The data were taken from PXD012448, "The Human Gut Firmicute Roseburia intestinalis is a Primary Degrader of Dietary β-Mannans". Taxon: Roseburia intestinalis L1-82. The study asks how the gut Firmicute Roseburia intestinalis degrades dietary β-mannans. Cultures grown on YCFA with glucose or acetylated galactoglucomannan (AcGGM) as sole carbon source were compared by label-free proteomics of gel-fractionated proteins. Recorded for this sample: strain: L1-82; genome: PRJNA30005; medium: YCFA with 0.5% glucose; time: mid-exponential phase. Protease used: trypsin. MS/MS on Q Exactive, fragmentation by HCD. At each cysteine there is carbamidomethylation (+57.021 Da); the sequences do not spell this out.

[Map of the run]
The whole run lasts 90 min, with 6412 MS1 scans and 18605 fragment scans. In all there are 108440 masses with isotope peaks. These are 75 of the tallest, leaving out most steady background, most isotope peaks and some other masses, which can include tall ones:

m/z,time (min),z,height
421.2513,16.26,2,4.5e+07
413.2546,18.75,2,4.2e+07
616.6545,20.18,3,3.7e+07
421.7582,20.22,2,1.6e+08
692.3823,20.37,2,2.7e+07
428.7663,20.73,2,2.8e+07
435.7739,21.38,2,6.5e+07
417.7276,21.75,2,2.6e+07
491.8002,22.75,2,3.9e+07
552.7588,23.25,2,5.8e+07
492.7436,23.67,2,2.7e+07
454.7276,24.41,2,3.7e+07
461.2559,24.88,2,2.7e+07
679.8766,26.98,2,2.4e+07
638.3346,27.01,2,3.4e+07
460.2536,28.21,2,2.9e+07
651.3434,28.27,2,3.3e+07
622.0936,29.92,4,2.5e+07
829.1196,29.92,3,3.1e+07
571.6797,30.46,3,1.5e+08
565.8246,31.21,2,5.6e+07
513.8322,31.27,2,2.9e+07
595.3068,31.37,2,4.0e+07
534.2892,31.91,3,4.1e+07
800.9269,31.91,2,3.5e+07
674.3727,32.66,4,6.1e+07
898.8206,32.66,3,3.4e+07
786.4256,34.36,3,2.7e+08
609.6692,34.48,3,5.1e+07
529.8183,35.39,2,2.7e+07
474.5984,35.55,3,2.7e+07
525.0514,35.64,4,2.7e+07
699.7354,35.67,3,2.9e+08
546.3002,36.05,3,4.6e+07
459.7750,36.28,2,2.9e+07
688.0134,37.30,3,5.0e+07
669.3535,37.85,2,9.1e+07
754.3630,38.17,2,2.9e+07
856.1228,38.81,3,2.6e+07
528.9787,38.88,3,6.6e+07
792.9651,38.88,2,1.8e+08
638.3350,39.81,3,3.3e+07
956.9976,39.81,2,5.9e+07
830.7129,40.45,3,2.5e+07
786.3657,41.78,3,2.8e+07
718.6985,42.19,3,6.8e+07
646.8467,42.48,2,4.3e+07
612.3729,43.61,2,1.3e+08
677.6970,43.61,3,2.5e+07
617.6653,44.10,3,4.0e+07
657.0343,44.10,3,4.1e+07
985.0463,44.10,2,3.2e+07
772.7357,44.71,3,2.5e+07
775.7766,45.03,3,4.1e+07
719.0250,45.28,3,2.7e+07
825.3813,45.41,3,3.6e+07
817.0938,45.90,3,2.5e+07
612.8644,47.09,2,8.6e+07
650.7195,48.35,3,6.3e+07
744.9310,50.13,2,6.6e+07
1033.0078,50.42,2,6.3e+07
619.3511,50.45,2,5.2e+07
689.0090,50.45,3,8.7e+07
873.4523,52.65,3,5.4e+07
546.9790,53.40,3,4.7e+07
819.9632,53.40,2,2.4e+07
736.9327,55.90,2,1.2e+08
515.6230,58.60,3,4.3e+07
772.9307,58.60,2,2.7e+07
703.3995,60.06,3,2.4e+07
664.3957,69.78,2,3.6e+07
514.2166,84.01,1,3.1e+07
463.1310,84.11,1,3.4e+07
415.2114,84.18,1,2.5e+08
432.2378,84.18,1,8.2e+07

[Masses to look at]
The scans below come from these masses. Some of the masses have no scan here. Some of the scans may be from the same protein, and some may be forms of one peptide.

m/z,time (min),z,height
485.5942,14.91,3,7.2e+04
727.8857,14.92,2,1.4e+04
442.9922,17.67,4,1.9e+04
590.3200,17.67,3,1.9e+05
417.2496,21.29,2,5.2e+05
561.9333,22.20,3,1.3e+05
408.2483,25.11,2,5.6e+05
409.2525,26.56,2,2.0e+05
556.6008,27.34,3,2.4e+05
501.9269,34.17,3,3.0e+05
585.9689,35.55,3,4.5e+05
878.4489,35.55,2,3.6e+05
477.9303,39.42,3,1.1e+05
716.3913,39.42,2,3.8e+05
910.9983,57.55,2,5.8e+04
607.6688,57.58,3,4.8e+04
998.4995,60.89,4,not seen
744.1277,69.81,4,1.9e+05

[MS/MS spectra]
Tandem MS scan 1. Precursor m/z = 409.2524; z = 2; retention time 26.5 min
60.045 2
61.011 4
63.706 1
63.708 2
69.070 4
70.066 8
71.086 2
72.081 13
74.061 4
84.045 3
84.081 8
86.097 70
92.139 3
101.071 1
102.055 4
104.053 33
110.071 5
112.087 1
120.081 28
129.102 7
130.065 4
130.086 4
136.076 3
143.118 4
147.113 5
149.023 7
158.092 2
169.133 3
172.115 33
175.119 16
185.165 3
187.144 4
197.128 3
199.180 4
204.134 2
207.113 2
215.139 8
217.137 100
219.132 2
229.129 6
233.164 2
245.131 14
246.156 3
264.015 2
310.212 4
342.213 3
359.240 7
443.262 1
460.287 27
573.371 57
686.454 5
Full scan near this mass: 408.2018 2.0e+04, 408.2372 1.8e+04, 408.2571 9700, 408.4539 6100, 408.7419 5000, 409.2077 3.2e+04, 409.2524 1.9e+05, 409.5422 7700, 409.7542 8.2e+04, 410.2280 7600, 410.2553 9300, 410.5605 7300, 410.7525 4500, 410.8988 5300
Call: MIITIAR (confidence 0.99)
Protein: Cytidylate kinase (cmk_7, C7G862)
Interpreted peaks: 175.12 is y(1); 246.16 is y(2); 359.24 is y(3); 460.29 is y(4); 573.37 is y(5); 686.45 is y(6); 245.13 is b(2); 158.09 is y(1)-NH3; 229.13 is y(2)-NH3; 342.21 is y(3)-NH3; 443.26 is y(4)-NH3; 217.14 is a(2); 187.14 is IT-CO internal; 197.13 is IT-H2O internal; 215.14 is IT internal; 74.06 is immonium T; 86.10 is immonium L/I; 104.05 is immonium M; 112.09 is immonium R-NH3

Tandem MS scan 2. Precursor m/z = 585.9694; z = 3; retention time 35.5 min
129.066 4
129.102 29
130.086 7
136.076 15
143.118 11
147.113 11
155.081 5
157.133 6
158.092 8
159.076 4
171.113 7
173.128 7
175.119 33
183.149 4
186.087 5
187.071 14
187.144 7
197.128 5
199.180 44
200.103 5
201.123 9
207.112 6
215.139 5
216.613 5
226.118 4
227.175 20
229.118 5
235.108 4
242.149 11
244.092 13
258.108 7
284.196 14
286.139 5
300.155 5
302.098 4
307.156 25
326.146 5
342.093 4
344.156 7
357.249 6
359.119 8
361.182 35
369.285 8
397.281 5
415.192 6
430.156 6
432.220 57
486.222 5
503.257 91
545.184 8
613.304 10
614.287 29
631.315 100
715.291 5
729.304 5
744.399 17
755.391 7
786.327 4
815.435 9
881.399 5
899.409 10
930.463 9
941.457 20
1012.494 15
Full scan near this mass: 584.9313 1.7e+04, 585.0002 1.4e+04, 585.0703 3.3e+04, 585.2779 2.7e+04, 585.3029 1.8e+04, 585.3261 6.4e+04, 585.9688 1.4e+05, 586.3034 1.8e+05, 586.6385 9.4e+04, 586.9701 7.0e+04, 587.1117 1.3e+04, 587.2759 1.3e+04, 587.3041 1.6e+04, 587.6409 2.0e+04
Call: LIGIDQDADAIQAAGER (confidence 0.99)
Protein: Ribosomal RNA small subunit methyltransferase H (rsmH, C7G7X7)
Interpreted peaks: 175.12 is y(1); 361.18 is y(3); 432.22 is y(4); 216.61 is y(4)^2; 503.26 is y(5); 631.32 is y(6); 744.40 is y(7); 815.44 is y(8); 930.46 is y(9); 227.18 is b(2); 284.20 is b(3); 397.28 is b(4); 755.39 is b(7); 941.46 is b(9); 1012.49 is b(10); 158.09 is y(1)-NH3; 344.16 is y(3)-NH3; 415.19 is y(4)-NH3; 613.30 is y(6)-H2O; 614.29 is y(6)-NH3; 307.16 is y(6)-H2O^2; 199.18 is a(2); 369.29 is a(4); 129.07 is AG internal; 143.12 is IG-CO internal; 159.08 is DA-CO internal; 171.11 is IG internal; 187.07 is DA internal; 200.10 is QA internal; 201.12 is ID-CO internal; 229.12 is ID internal; 242.15 is IQ internal; 244.09 is DQ internal; 258.11 is ADA internal; 286.14 is GID internal; 300.16 is DAI internal; 302.10 is DAD internal; 359.12 is DQD internal; 430.16 is DQDA internal

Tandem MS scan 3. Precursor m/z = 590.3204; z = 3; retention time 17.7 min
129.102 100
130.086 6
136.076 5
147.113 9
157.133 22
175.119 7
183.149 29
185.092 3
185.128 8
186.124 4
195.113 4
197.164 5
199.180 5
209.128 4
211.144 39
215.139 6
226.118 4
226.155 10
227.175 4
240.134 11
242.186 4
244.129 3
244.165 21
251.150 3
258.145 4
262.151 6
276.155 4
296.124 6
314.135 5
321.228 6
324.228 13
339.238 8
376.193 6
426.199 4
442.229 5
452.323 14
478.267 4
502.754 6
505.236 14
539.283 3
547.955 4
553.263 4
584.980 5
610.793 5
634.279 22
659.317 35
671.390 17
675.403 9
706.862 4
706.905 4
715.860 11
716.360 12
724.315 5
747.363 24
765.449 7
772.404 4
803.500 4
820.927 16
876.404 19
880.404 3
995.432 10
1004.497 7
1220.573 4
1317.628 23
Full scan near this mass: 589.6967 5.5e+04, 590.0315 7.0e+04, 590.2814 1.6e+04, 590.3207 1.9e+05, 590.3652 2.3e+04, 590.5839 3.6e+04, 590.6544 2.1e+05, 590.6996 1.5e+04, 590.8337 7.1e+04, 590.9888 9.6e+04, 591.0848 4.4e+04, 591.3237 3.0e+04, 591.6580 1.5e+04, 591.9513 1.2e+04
Call: KPILPSEKELEENSR (confidence 0.99)
Protein: Ribosomal RNA small subunit methyltransferase H (rsmH, C7G7X7)
Interpreted peaks: 175.12 is y(1); 262.15 is y(2); 376.19 is y(3); 505.24 is y(4); 634.28 is y(5); 747.36 is y(6); 876.40 is y(7); 1004.50 is y(8); 502.75 is y(8)^2; 1220.57 is y(10); 610.79 is y(10)^2; 1317.63 is y(11); 659.32 is y(11)^2; 715.86 is y(12)^2; 772.40 is y(13)^2; 820.93 is y(14)^2; 226.16 is b(2); 339.24 is b(3); 452.32 is b(4); 765.45 is b(7); 209.13 is b(2)-NH3; 321.23 is b(3)-H2O; 296.12 is PSE-H2O internal; 314.14 is PSE internal; 324.23 is PIL internal; 442.23 is PSEK internal; 716.36 is y(12)^2+i

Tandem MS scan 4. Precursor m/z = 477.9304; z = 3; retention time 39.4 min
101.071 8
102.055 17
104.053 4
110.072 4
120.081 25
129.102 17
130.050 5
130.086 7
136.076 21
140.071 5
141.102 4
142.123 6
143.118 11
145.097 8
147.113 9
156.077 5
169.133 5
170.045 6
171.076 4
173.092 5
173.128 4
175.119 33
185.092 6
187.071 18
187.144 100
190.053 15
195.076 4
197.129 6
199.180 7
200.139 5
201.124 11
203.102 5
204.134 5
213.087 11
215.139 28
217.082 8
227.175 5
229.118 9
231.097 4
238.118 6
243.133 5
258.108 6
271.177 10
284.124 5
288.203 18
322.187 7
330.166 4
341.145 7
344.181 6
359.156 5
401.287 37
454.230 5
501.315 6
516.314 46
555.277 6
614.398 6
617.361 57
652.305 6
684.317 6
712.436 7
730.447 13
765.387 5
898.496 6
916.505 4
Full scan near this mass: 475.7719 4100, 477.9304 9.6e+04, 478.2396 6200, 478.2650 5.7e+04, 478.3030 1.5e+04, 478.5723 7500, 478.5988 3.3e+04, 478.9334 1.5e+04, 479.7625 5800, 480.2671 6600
Call: TIETAGELTDIIR (confidence 0.99)
Protein: Ribosomal RNA small subunit methyltransferase H (rsmH, C7G7X7)
Interpreted peaks: 175.12 is y(1); 288.20 is y(2); 401.29 is y(3); 516.31 is y(4); 617.36 is y(5); 730.45 is y(6); 916.51 is y(8); 215.14 is b(2); 344.18 is b(3); 271.18 is y(2)-NH3; 712.44 is y(6)-H2O; 898.50 is y(8)-H2O; 197.13 is b(2)-H2O; 555.28 is b(6)-H2O; 684.32 is b(7)-H2O; 187.14 is a(2); 145.10 is TA-CO internal; 173.09 is TA internal; 187.07 is GE internal; 199.18 is II-CO internal; 201.12 is DI-CO internal; 203.10 is ET-CO internal; 213.09 is ET-H2O internal; 217.08 is TD internal; 227.18 is II internal; 229.12 is DI internal; 231.10 is ET internal; 243.13 is IE internal; 258.11 is AGE internal; 330.17 is LTD internal; 359.16 is ETAG internal; 102.06 is immonium E

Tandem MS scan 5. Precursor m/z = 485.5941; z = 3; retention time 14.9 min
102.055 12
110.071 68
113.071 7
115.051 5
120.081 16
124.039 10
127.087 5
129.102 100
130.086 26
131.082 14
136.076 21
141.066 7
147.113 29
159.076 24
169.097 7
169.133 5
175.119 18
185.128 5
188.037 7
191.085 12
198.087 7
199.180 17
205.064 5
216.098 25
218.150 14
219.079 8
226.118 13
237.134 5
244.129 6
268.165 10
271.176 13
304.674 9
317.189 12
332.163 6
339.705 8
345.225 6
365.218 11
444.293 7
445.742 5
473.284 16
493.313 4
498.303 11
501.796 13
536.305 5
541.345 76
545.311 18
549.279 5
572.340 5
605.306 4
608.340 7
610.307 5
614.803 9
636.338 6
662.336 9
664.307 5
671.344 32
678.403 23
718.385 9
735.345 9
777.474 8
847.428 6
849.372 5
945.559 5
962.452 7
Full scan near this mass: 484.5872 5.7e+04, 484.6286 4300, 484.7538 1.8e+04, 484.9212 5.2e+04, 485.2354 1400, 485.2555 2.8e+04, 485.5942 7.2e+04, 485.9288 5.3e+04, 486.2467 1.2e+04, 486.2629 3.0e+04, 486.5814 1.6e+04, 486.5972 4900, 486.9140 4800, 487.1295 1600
Call: IIRDYGEDKFAK (confidence 0.99)
Protein: Ribosomal RNA small subunit methyltransferase H (rsmH, C7G7X7)
Interpreted peaks: 147.11 is y(1); 218.15 is y(2); 365.22 is y(3); 493.31 is y(4); 608.34 is y(5); 304.67 is y(5)^2; 614.80 is y(10)^2; 671.34 is y(11)^2; 498.30 is b(4); 718.39 is b(6); 847.43 is b(7); 962.45 is b(8); 129.10 is y(1)-H2O; 130.09 is y(1)-NH3; 662.34 is y(11)-H2O^2; 610.31 is b(10)-H2O^2; 199.18 is a(2); 102.06 is immonium E; 120.08 is immonium F; 136.08 is immonium Y
Apparently also in the isolation window: TGGM(ox)SGPAVHPVAVR, charge 3, m/z 484.59; its peaks: 159.08 is b(2); 175.12 is y(1); 216.10 is b(3); 345.23 is y(3); 444.29 is y(4); 541.35 is y(5); 678.40 is y(6); 777.47 is y(7); 945.56 is y(9)

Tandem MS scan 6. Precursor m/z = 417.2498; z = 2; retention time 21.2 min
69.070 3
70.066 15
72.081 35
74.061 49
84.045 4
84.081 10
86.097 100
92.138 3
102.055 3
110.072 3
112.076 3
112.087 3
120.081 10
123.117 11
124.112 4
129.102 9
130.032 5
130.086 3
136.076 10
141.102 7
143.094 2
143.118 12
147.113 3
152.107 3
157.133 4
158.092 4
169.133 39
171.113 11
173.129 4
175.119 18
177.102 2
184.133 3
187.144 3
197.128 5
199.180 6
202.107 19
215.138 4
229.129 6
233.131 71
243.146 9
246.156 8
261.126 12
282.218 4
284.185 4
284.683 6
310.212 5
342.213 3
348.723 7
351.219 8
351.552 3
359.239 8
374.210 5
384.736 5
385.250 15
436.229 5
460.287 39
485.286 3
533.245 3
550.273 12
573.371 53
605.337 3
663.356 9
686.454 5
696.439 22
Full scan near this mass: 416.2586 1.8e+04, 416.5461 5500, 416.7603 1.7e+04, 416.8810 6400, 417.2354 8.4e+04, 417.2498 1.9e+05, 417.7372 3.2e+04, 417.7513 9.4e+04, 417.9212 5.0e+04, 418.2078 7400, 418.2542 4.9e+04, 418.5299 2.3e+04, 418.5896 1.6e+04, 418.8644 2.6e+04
Against scan 1, the neutral mass is about 15.99 Da heavier. The peaks in common include that scan's y(1), y(2), y(3), y(4), y(5) and y(6). Moved by the same mass: that scan's b(2) to 261.13.
Call: M(ox)IITIAR (confidence 0.99)
Protein: Cytidylate kinase (cmk_7, C7G862)
Interpreted peaks: 175.12 is y(1); 246.16 is y(2); 359.24 is y(3); 460.29 is y(4); 573.37 is y(5); 686.45 is y(6); 261.13 is b(2); 374.21 is b(3); 158.09 is y(1)-NH3; 229.13 is y(2)-NH3; 342.21 is y(3)-NH3; 197.13 is b(2)-CH4SO; 310.21 is b(3)-CH4SO; 233.13 is a(2); 385.25 is precursor-CH4SO^2; 187.14 is IT-CO internal; 215.14 is IT internal; 74.06 is immonium T; 86.10 is immonium L/I; 112.09 is immonium R-NH3

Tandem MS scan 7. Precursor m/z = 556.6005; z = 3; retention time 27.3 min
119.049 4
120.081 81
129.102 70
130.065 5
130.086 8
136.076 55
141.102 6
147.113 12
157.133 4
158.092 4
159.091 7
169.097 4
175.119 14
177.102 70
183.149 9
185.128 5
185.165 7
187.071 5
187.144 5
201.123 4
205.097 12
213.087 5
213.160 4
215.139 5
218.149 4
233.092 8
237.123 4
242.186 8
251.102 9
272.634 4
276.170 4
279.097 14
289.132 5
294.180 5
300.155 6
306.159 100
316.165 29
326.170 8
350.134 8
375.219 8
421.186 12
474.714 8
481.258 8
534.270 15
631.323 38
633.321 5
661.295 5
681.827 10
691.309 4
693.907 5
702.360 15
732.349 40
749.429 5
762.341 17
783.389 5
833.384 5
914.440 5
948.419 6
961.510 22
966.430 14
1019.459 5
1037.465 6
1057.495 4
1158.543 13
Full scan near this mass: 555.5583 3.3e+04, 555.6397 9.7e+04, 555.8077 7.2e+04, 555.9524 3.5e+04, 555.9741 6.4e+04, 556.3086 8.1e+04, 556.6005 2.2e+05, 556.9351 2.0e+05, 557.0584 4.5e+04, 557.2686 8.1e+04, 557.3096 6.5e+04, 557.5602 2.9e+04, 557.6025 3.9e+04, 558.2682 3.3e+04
Call: GFTYREPDAPLDMR (confidence 0.99)
Protein: Ribosomal RNA small subunit methyltransferase H (rsmH, C7G7X7)
Interpreted peaks: 175.12 is y(1); 306.16 is y(2); 421.19 is y(3); 534.27 is y(4); 631.32 is y(5); 316.17 is y(5)^2; 702.36 is y(6); 914.44 is y(8); 732.35 is y(12)^2; 205.10 is b(2); 966.43 is b(8); 1037.47 is b(9); 158.09 is y(1)-NH3; 289.13 is y(2)-NH3; 948.42 is b(8)-H2O; 474.71 is b(8)-H2O^2; 1019.46 is b(9)-H2O; 177.10 is a(2); 141.10 is AP-CO internal; 169.10 is AP internal; 187.07 is DA internal; 213.09 is PD internal; 326.17 is PLD internal; 120.08 is immonium F; 136.08 is immonium Y

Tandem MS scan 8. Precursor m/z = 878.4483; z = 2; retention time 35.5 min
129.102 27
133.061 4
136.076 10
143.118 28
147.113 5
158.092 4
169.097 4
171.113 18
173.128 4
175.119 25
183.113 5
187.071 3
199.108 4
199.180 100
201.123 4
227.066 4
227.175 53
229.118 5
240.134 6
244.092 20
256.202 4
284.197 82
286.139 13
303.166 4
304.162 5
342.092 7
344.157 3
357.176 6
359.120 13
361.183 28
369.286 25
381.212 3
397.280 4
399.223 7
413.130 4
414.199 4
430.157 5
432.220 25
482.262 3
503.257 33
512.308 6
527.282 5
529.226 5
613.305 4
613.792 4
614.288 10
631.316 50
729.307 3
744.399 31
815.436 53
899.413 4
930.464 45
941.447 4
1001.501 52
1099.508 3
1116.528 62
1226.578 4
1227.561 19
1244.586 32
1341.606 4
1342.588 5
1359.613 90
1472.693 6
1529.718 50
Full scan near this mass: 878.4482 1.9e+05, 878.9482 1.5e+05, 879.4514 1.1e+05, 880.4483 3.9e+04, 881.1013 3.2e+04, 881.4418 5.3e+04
The same neutral mass as scan 2, at another charge and at about the same time. Shared peaks include that scan's y(1), y(3), y(4), y(5), y(6), y(7), y(8) and y(9).
Call: LIGIDQDADAIQAAGER (confidence 0.99)
Protein: Ribosomal RNA small subunit methyltransferase H (rsmH, C7G7X7)
Interpreted peaks: 175.12 is y(1); 304.16 is y(2); 361.18 is y(3); 432.22 is y(4); 503.26 is y(5); 631.32 is y(6); 744.40 is y(7); 815.44 is y(8); 930.46 is y(9); 1001.50 is y(10); 1116.53 is y(11); 1244.59 is y(12); 1359.61 is y(13); 1472.69 is y(14); 1529.72 is y(15); 227.18 is b(2); 284.20 is b(3); 397.28 is b(4); 512.31 is b(5); 158.09 is y(1)-NH3; 344.16 is y(3)-NH3; 613.31 is y(6)-H2O; 614.29 is y(6)-NH3; 1099.51 is y(11)-NH3; 1226.58 is y(12)-H2O; 1227.56 is y(12)-NH3; 613.79 is y(12)-H2O^2; 1341.61 is y(13)-H2O; 1342.59 is y(13)-NH3; 199.18 is a(2); 256.20 is a(3); 369.29 is a(4); 143.12 is IG-CO internal; 171.11 is IG internal; 187.07 is DA internal; 201.12 is ID-CO internal; 229.12 is ID internal; 244.09 is DQ internal; 286.14 is GID internal; 357.18 is IDQ internal; 359.12 is DQD internal; 399.22 is IGID internal; 414.20 is GIDQ internal; 430.16 is DQDA internal

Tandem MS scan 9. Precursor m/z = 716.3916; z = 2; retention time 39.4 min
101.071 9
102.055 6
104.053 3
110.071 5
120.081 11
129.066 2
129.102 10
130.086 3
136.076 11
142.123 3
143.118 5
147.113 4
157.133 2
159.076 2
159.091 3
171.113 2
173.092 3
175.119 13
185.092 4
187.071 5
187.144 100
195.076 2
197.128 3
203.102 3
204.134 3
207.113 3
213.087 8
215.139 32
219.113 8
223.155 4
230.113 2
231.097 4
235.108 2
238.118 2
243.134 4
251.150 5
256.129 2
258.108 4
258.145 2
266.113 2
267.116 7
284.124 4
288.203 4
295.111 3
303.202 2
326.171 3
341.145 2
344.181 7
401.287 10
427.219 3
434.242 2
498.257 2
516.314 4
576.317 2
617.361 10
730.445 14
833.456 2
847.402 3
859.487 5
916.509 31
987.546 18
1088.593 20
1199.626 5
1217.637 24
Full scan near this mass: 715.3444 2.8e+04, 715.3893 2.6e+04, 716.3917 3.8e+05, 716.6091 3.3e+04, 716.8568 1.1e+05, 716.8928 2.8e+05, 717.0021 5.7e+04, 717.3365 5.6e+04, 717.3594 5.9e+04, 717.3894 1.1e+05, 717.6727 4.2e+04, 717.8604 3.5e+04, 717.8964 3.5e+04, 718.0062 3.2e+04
Same neutral mass as scan 4, in a different charge state and at about the same time. Shared peaks include scan 4's b(3), y(1), y(2), y(3), y(4), y(5), y(6) and y(8).
Call: TIETAGELTDIIR (confidence 0.99)
Protein: Ribosomal RNA small subunit methyltransferase H (rsmH, C7G7X7)
Interpreted peaks: 175.12 is y(1); 288.20 is y(2); 401.29 is y(3); 516.31 is y(4); 617.36 is y(5); 730.45 is y(6); 859.49 is y(7); 916.51 is y(8); 987.55 is y(9); 1088.59 is y(10); 1217.64 is y(11); 215.14 is b(2); 344.18 is b(3); 1199.63 is y(11)-H2O; 197.13 is b(2)-H2O; 326.17 is b(3)-H2O; 427.22 is b(4)-H2O; 498.26 is b(5)-H2O; 187.14 is a(2); 101.07 is AG-CO internal; 129.07 is AG internal; 159.08 is GE-CO internal; 173.09 is TA internal; 187.07 is GE internal; 203.10 is ET-CO internal; 213.09 is ET-H2O internal; 230.11 is TAG internal; 231.10 is ET internal; 243.13 is IE internal; 258.11 is AGE internal; 102.06 is immonium E

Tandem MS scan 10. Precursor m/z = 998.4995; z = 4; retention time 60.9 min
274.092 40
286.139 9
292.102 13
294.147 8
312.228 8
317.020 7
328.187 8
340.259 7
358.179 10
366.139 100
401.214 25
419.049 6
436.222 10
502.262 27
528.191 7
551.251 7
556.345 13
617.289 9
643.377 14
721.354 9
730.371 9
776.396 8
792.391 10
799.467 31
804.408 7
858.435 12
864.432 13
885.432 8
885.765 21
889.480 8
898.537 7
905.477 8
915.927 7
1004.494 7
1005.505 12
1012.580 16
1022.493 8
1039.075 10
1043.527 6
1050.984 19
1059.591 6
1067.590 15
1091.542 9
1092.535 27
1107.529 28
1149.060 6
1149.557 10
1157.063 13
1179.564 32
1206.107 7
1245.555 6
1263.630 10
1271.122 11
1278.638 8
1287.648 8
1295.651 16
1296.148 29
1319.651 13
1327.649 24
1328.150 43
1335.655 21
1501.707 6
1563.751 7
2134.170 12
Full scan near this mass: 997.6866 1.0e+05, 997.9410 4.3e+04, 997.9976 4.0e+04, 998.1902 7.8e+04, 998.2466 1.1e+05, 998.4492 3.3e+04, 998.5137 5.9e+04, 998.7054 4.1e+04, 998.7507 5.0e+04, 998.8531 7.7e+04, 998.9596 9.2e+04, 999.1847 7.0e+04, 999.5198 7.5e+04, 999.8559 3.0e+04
Call: SNYANMKEELHAIGVN(deam)GVDGIVLDLGVSSFQLDTPER with an M+2 precursor (confidence 0.85)
Protein: Ribosomal RNA small subunit methyltransferase H (rsmH, C7G7X7)
Interpreted peaks: 401.21 is y(3); 502.26 is y(4); 617.29 is y(5); 730.37 is y(6); 858.44 is y(7); 1005.51 is y(8); 1092.54 is y(9); 1179.56 is y(10); 1278.64 is y(11); 1335.66 is y(12); 1563.75 is y(14); 1501.71 is b(13); 1022.49 is b(19)^2; 1050.98 is b(20)^2; 1107.53 is b(21)^2; 1157.06 is b(22)^2; 1271.12 is b(24)^2; 1327.65 is b(25)^2; 885.43 is b(25)^3; 286.14 is DGI internal; 328.19 is VLD internal; 885.77 is b(25)^3+i; 1328.15 is b(25)^2+i

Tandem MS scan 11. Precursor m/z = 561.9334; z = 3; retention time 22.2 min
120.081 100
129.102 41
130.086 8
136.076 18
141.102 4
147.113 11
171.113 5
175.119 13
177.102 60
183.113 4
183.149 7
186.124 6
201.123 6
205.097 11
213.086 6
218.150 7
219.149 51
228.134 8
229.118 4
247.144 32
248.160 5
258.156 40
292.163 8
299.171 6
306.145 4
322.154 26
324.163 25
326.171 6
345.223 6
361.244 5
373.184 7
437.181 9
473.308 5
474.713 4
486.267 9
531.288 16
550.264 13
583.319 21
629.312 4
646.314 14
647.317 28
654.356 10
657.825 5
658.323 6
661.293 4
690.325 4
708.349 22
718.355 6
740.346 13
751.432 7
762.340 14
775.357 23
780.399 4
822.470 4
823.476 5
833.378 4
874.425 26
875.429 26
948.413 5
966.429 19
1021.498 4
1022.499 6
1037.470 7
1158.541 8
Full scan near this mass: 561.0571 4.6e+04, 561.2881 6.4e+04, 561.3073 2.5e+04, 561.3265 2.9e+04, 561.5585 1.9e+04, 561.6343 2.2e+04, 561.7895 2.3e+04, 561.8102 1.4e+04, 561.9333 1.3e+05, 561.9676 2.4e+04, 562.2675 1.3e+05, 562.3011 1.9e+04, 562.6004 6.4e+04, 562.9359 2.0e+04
Relative to scan 7, the neutral mass is about 16.00 Da heavier. The peaks in common include scan 7's b(2), b(8), b(9) and y(1). Shifted by that mass, divided by the ion's charge: scan 7's y(2) to 322.15, y(3) to 437.18, y(4) to 550.26, y(5) to 647.32, y(5)^2 to 324.16.
Call: GFTYREPDAPLDM(ox)R (confidence 0.99)
Protein: Ribosomal RNA small subunit methyltransferase H (rsmH, C7G7X7)
Interpreted peaks: 175.12 is y(1); 322.15 is y(2); 437.18 is y(3); 550.26 is y(4); 647.32 is y(5); 324.16 is y(5)^2; 718.36 is y(6); 833.38 is y(7); 740.35 is y(12)^2; 205.10 is b(2); 306.15 is b(3); 966.43 is b(8); 1037.47 is b(9); 258.16 is y(2)-CH4SO; 373.18 is y(3)-CH4SO; 486.27 is y(4)-CH4SO; 583.32 is y(5)-CH4SO; 629.31 is y(5)-H2O; 292.16 is y(5)-CH4SO^2; 654.36 is y(6)-CH4SO; 708.35 is y(12)-CH4SO^2; 948.41 is b(8)-H2O; 474.71 is b(8)-H2O^2; 177.10 is a(2); 201.12 is LD-CO internal; 213.09 is PD internal; 229.12 is LD internal; 326.17 is PLD internal; 120.08 is immonium F; 136.08 is immonium Y

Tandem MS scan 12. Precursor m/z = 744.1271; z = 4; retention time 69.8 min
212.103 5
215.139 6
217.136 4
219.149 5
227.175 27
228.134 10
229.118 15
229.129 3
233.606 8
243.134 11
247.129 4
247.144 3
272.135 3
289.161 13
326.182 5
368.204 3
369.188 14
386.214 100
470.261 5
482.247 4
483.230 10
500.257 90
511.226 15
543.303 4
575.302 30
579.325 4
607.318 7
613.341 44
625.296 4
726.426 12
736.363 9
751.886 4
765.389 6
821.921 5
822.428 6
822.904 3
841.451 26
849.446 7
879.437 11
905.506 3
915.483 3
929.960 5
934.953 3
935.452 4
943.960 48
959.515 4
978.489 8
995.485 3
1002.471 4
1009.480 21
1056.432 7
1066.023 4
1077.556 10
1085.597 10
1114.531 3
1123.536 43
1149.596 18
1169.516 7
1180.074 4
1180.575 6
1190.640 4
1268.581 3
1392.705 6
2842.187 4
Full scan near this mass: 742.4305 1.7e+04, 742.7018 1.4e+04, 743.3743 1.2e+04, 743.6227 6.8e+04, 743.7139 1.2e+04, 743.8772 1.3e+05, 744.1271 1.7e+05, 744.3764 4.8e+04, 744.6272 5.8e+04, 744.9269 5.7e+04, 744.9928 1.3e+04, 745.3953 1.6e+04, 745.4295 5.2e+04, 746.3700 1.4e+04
Call: IELNHELEVLSDHLDEMIDLLNPGGR with an M+2 precursor (confidence 0.99)
Protein: Ribosomal RNA small subunit methyltransferase H (rsmH, C7G7X7)
Interpreted peaks: 289.16 is y(3); 386.21 is y(4); 500.26 is y(5); 613.34 is y(6); 726.43 is y(7); 841.45 is y(8); 243.13 is b(2); 470.26 is b(4); 607.32 is b(5); 736.36 is b(6); 849.45 is b(7); 978.49 is b(8); 1077.56 is b(9); 1190.64 is b(10); 1392.71 is b(12); 765.39 is b(13)^2; 821.92 is b(14)^2; 879.44 is b(15)^2; 943.96 is b(16)^2; 1009.48 is b(17)^2; 1066.02 is b(18)^2; 1123.54 is b(19)^2; 1180.07 is b(20)^2; 272.14 is y(3)-NH3; 368.20 is y(4)-H2O; 369.19 is y(4)-NH3; 483.23 is y(5)-NH3; 934.95 is b(16)-H2O^2; 935.45 is b(16)-NH3^2; 1114.53 is b(19)-H2O^2; 215.14 is a(2); 579.33 is a(5); 212.10 is NP internal; 227.18 is LL internal; 228.13 is LN internal; 229.12 is EV internal; 822.43 is b(14)^2+i; 1180.58 is b(20)^2+i

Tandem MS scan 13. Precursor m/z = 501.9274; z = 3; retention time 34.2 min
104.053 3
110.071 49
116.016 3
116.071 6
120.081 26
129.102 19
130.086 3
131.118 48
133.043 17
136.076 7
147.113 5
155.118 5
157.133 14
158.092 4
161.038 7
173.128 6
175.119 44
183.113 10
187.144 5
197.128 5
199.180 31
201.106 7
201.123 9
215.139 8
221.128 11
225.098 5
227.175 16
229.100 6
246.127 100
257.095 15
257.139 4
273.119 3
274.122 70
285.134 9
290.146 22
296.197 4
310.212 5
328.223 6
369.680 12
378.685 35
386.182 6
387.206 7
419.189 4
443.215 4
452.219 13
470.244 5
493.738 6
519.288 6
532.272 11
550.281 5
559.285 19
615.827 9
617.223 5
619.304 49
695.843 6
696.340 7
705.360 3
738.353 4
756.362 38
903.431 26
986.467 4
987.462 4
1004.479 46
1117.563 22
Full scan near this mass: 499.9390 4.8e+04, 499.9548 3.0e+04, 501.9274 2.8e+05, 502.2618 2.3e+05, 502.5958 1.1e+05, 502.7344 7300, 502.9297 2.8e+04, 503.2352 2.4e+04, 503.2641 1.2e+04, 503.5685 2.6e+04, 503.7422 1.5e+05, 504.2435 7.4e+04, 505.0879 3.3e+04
Call: ICIITFHSLEDR (confidence 0.99)
Protein: Ribosomal RNA small subunit methyltransferase H (rsmH, C7G7X7)
Interpreted peaks: 175.12 is y(1); 290.15 is y(2); 419.19 is y(3); 532.27 is y(4); 619.30 is y(5); 756.36 is y(6); 378.69 is y(6)^2; 903.43 is y(7); 452.22 is y(7)^2; 1004.48 is y(8); 1117.56 is y(9); 559.29 is y(9)^2; 615.83 is y(10)^2; 695.84 is y(11)^2; 274.12 is b(2); 387.21 is b(3); 158.09 is y(1)-NH3; 273.12 is y(2)-NH3; 738.35 is y(6)-H2O; 369.68 is y(6)-H2O^2; 443.22 is y(7)-H2O^2; 986.47 is y(8)-H2O; 493.74 is y(8)-H2O^2; 550.28 is y(9)-H2O^2; 246.13 is a(2); 173.13 is SL-CO internal; 183.11 is SL-H2O internal; 187.14 is IT-CO internal; 197.13 is IT-H2O internal; 199.18 is II-CO internal; 201.12 is SL internal; 215.14 is IT internal; 225.10 is HS internal; 227.18 is II internal; 257.14 is FH-CO internal; 285.13 is FH internal; 310.21 is IIT-H2O internal; 328.22 is IIT internal; 386.18 is TFH internal; 110.07 is immonium H; 120.08 is immonium F; 133.04 is immonium C(cam); 696.34 is y(11)^2+i; 987.46 is y(8)-H2O+i

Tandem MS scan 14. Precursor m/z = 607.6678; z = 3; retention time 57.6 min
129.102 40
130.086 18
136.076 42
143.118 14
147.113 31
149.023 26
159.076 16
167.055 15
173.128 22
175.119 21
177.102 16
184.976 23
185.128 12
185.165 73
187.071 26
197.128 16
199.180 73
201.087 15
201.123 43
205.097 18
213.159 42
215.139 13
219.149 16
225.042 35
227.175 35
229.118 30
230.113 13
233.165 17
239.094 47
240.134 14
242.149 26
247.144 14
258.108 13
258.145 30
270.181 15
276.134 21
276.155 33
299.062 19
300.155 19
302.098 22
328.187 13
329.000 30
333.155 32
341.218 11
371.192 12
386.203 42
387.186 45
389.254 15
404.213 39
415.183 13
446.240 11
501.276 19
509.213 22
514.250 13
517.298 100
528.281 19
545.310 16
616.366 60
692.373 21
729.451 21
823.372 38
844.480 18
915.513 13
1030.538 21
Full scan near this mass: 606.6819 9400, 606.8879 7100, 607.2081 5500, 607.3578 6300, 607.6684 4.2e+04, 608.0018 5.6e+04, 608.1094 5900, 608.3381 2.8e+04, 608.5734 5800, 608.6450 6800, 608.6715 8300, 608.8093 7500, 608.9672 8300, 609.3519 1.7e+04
Call: VLGFQFVDADLVIQEK (confidence 0.99)
Protein: Shikimate kinase (aroK_1, A0A173UDB2)
Interpreted peaks: 147.11 is y(1); 276.16 is y(2); 404.21 is y(3); 517.30 is y(4); 616.37 is y(5); 729.45 is y(6); 844.48 is y(7); 915.51 is y(8); 1030.54 is y(9); 213.16 is b(2); 270.18 is b(3); 545.31 is b(5); 692.37 is b(6); 129.10 is y(1)-H2O; 130.09 is y(1)-NH3; 258.15 is y(2)-H2O; 386.20 is y(3)-H2O; 387.19 is y(3)-NH3; 528.28 is b(5)-NH3; 185.17 is a(2); 300.16 is ADL internal; 302.10 is DAD internal; 328.19 is DLV internal; 333.16 is GFQ internal; 341.22 is VIQ internal; 371.19 is IQE internal; 415.18 is DADL internal; 446.24 is LGFQ internal

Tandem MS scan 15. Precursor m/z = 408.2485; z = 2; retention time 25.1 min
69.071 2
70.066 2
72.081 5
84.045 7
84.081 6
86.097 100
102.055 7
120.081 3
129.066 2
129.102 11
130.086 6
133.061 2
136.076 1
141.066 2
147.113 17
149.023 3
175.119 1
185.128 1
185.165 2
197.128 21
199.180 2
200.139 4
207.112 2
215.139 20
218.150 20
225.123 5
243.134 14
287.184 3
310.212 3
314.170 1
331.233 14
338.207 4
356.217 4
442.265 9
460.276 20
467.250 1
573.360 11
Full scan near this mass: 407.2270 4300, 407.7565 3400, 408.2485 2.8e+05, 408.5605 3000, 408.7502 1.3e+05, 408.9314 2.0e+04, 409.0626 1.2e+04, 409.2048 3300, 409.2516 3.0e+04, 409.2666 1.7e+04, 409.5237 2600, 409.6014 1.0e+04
Call: ELIELAK (confidence 0.98)
Protein: Cytidylate kinase (cmk_7, C7G862)
Interpreted peaks: 147.11 is y(1); 218.15 is y(2); 331.23 is y(3); 460.28 is y(4); 573.36 is y(5); 287.18 is y(5)^2; 243.13 is b(2); 356.22 is b(3); 129.10 is y(1)-H2O; 130.09 is y(1)-NH3; 200.14 is y(2)-H2O; 442.27 is y(4)-H2O; 225.12 is b(2)-H2O; 338.21 is b(3)-H2O; 467.25 is b(4)-H2O; 102.06 is a(1); 215.14 is a(2); 185.13 is LA internal; 314.17 is ELA internal; 84.05 is immonium E-H2O; 84.08 is immonium K-NH3; 86.10 is immonium L/I

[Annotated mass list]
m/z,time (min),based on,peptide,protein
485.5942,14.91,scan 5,IIRDYGEDKFAK,rsmH
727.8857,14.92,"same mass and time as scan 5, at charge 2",IIRDYGEDKFAK,rsmH
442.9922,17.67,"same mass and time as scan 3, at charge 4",KPILPSEKELEENSR,rsmH
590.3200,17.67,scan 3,KPILPSEKELEENSR,rsmH
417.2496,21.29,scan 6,M(ox)IITIAR,Cytidylate kinase (C7G862)
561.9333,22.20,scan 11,GFTYREPDAPLDM(ox)R,rsmH
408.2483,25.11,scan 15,ELIELAK,Cytidylate kinase (C7G862)
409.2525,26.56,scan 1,MIITIAR,Cytidylate kinase (C7G862)
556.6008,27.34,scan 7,GFTYREPDAPLDMR,rsmH
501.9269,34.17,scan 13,ICIITFHSLEDR,rsmH
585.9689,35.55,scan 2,LIGIDQDADAIQAAGER,rsmH
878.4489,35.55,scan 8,LIGIDQDADAIQAAGER,rsmH
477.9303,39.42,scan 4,TIETAGELTDIIR,rsmH
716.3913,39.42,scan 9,TIETAGELTDIIR,rsmH
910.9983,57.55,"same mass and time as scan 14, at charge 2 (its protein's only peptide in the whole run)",VLGFQFVDADLVIQEK,Shikimate kinase (A0A173UDB2) (rests on one peptide)
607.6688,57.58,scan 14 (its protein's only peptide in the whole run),VLGFQFVDADLVIQEK,Shikimate kinase (A0A173UDB2) (rests on one peptide)
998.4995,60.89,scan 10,SNYANMKEELHAIGVN(deam)GVDGIVLDLGVSSFQLDTPER with an M+2 precursor,rsmH
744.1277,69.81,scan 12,IELNHELEVLSDHLDEMIDLLNPGGR with an M+2 precursor,rsmH

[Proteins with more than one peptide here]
- Scans 1, 6 and 15: 2 peptides of Cytidylate kinase (cmk_7, C7G862). These scans cover residues 1-7 and 33-39 of its 190 residues.
- Scans 2, 3, 4, 5, 7, 8, 9, 10, 11, 12 and 13: 8 peptides of Ribosomal RNA small subunit methyltransferase H (rsmH, C7G7X7). These scans cover residues 52-68, 81-131, 155-166, 180-192, 216-253 and 289-303 of its 315 residues.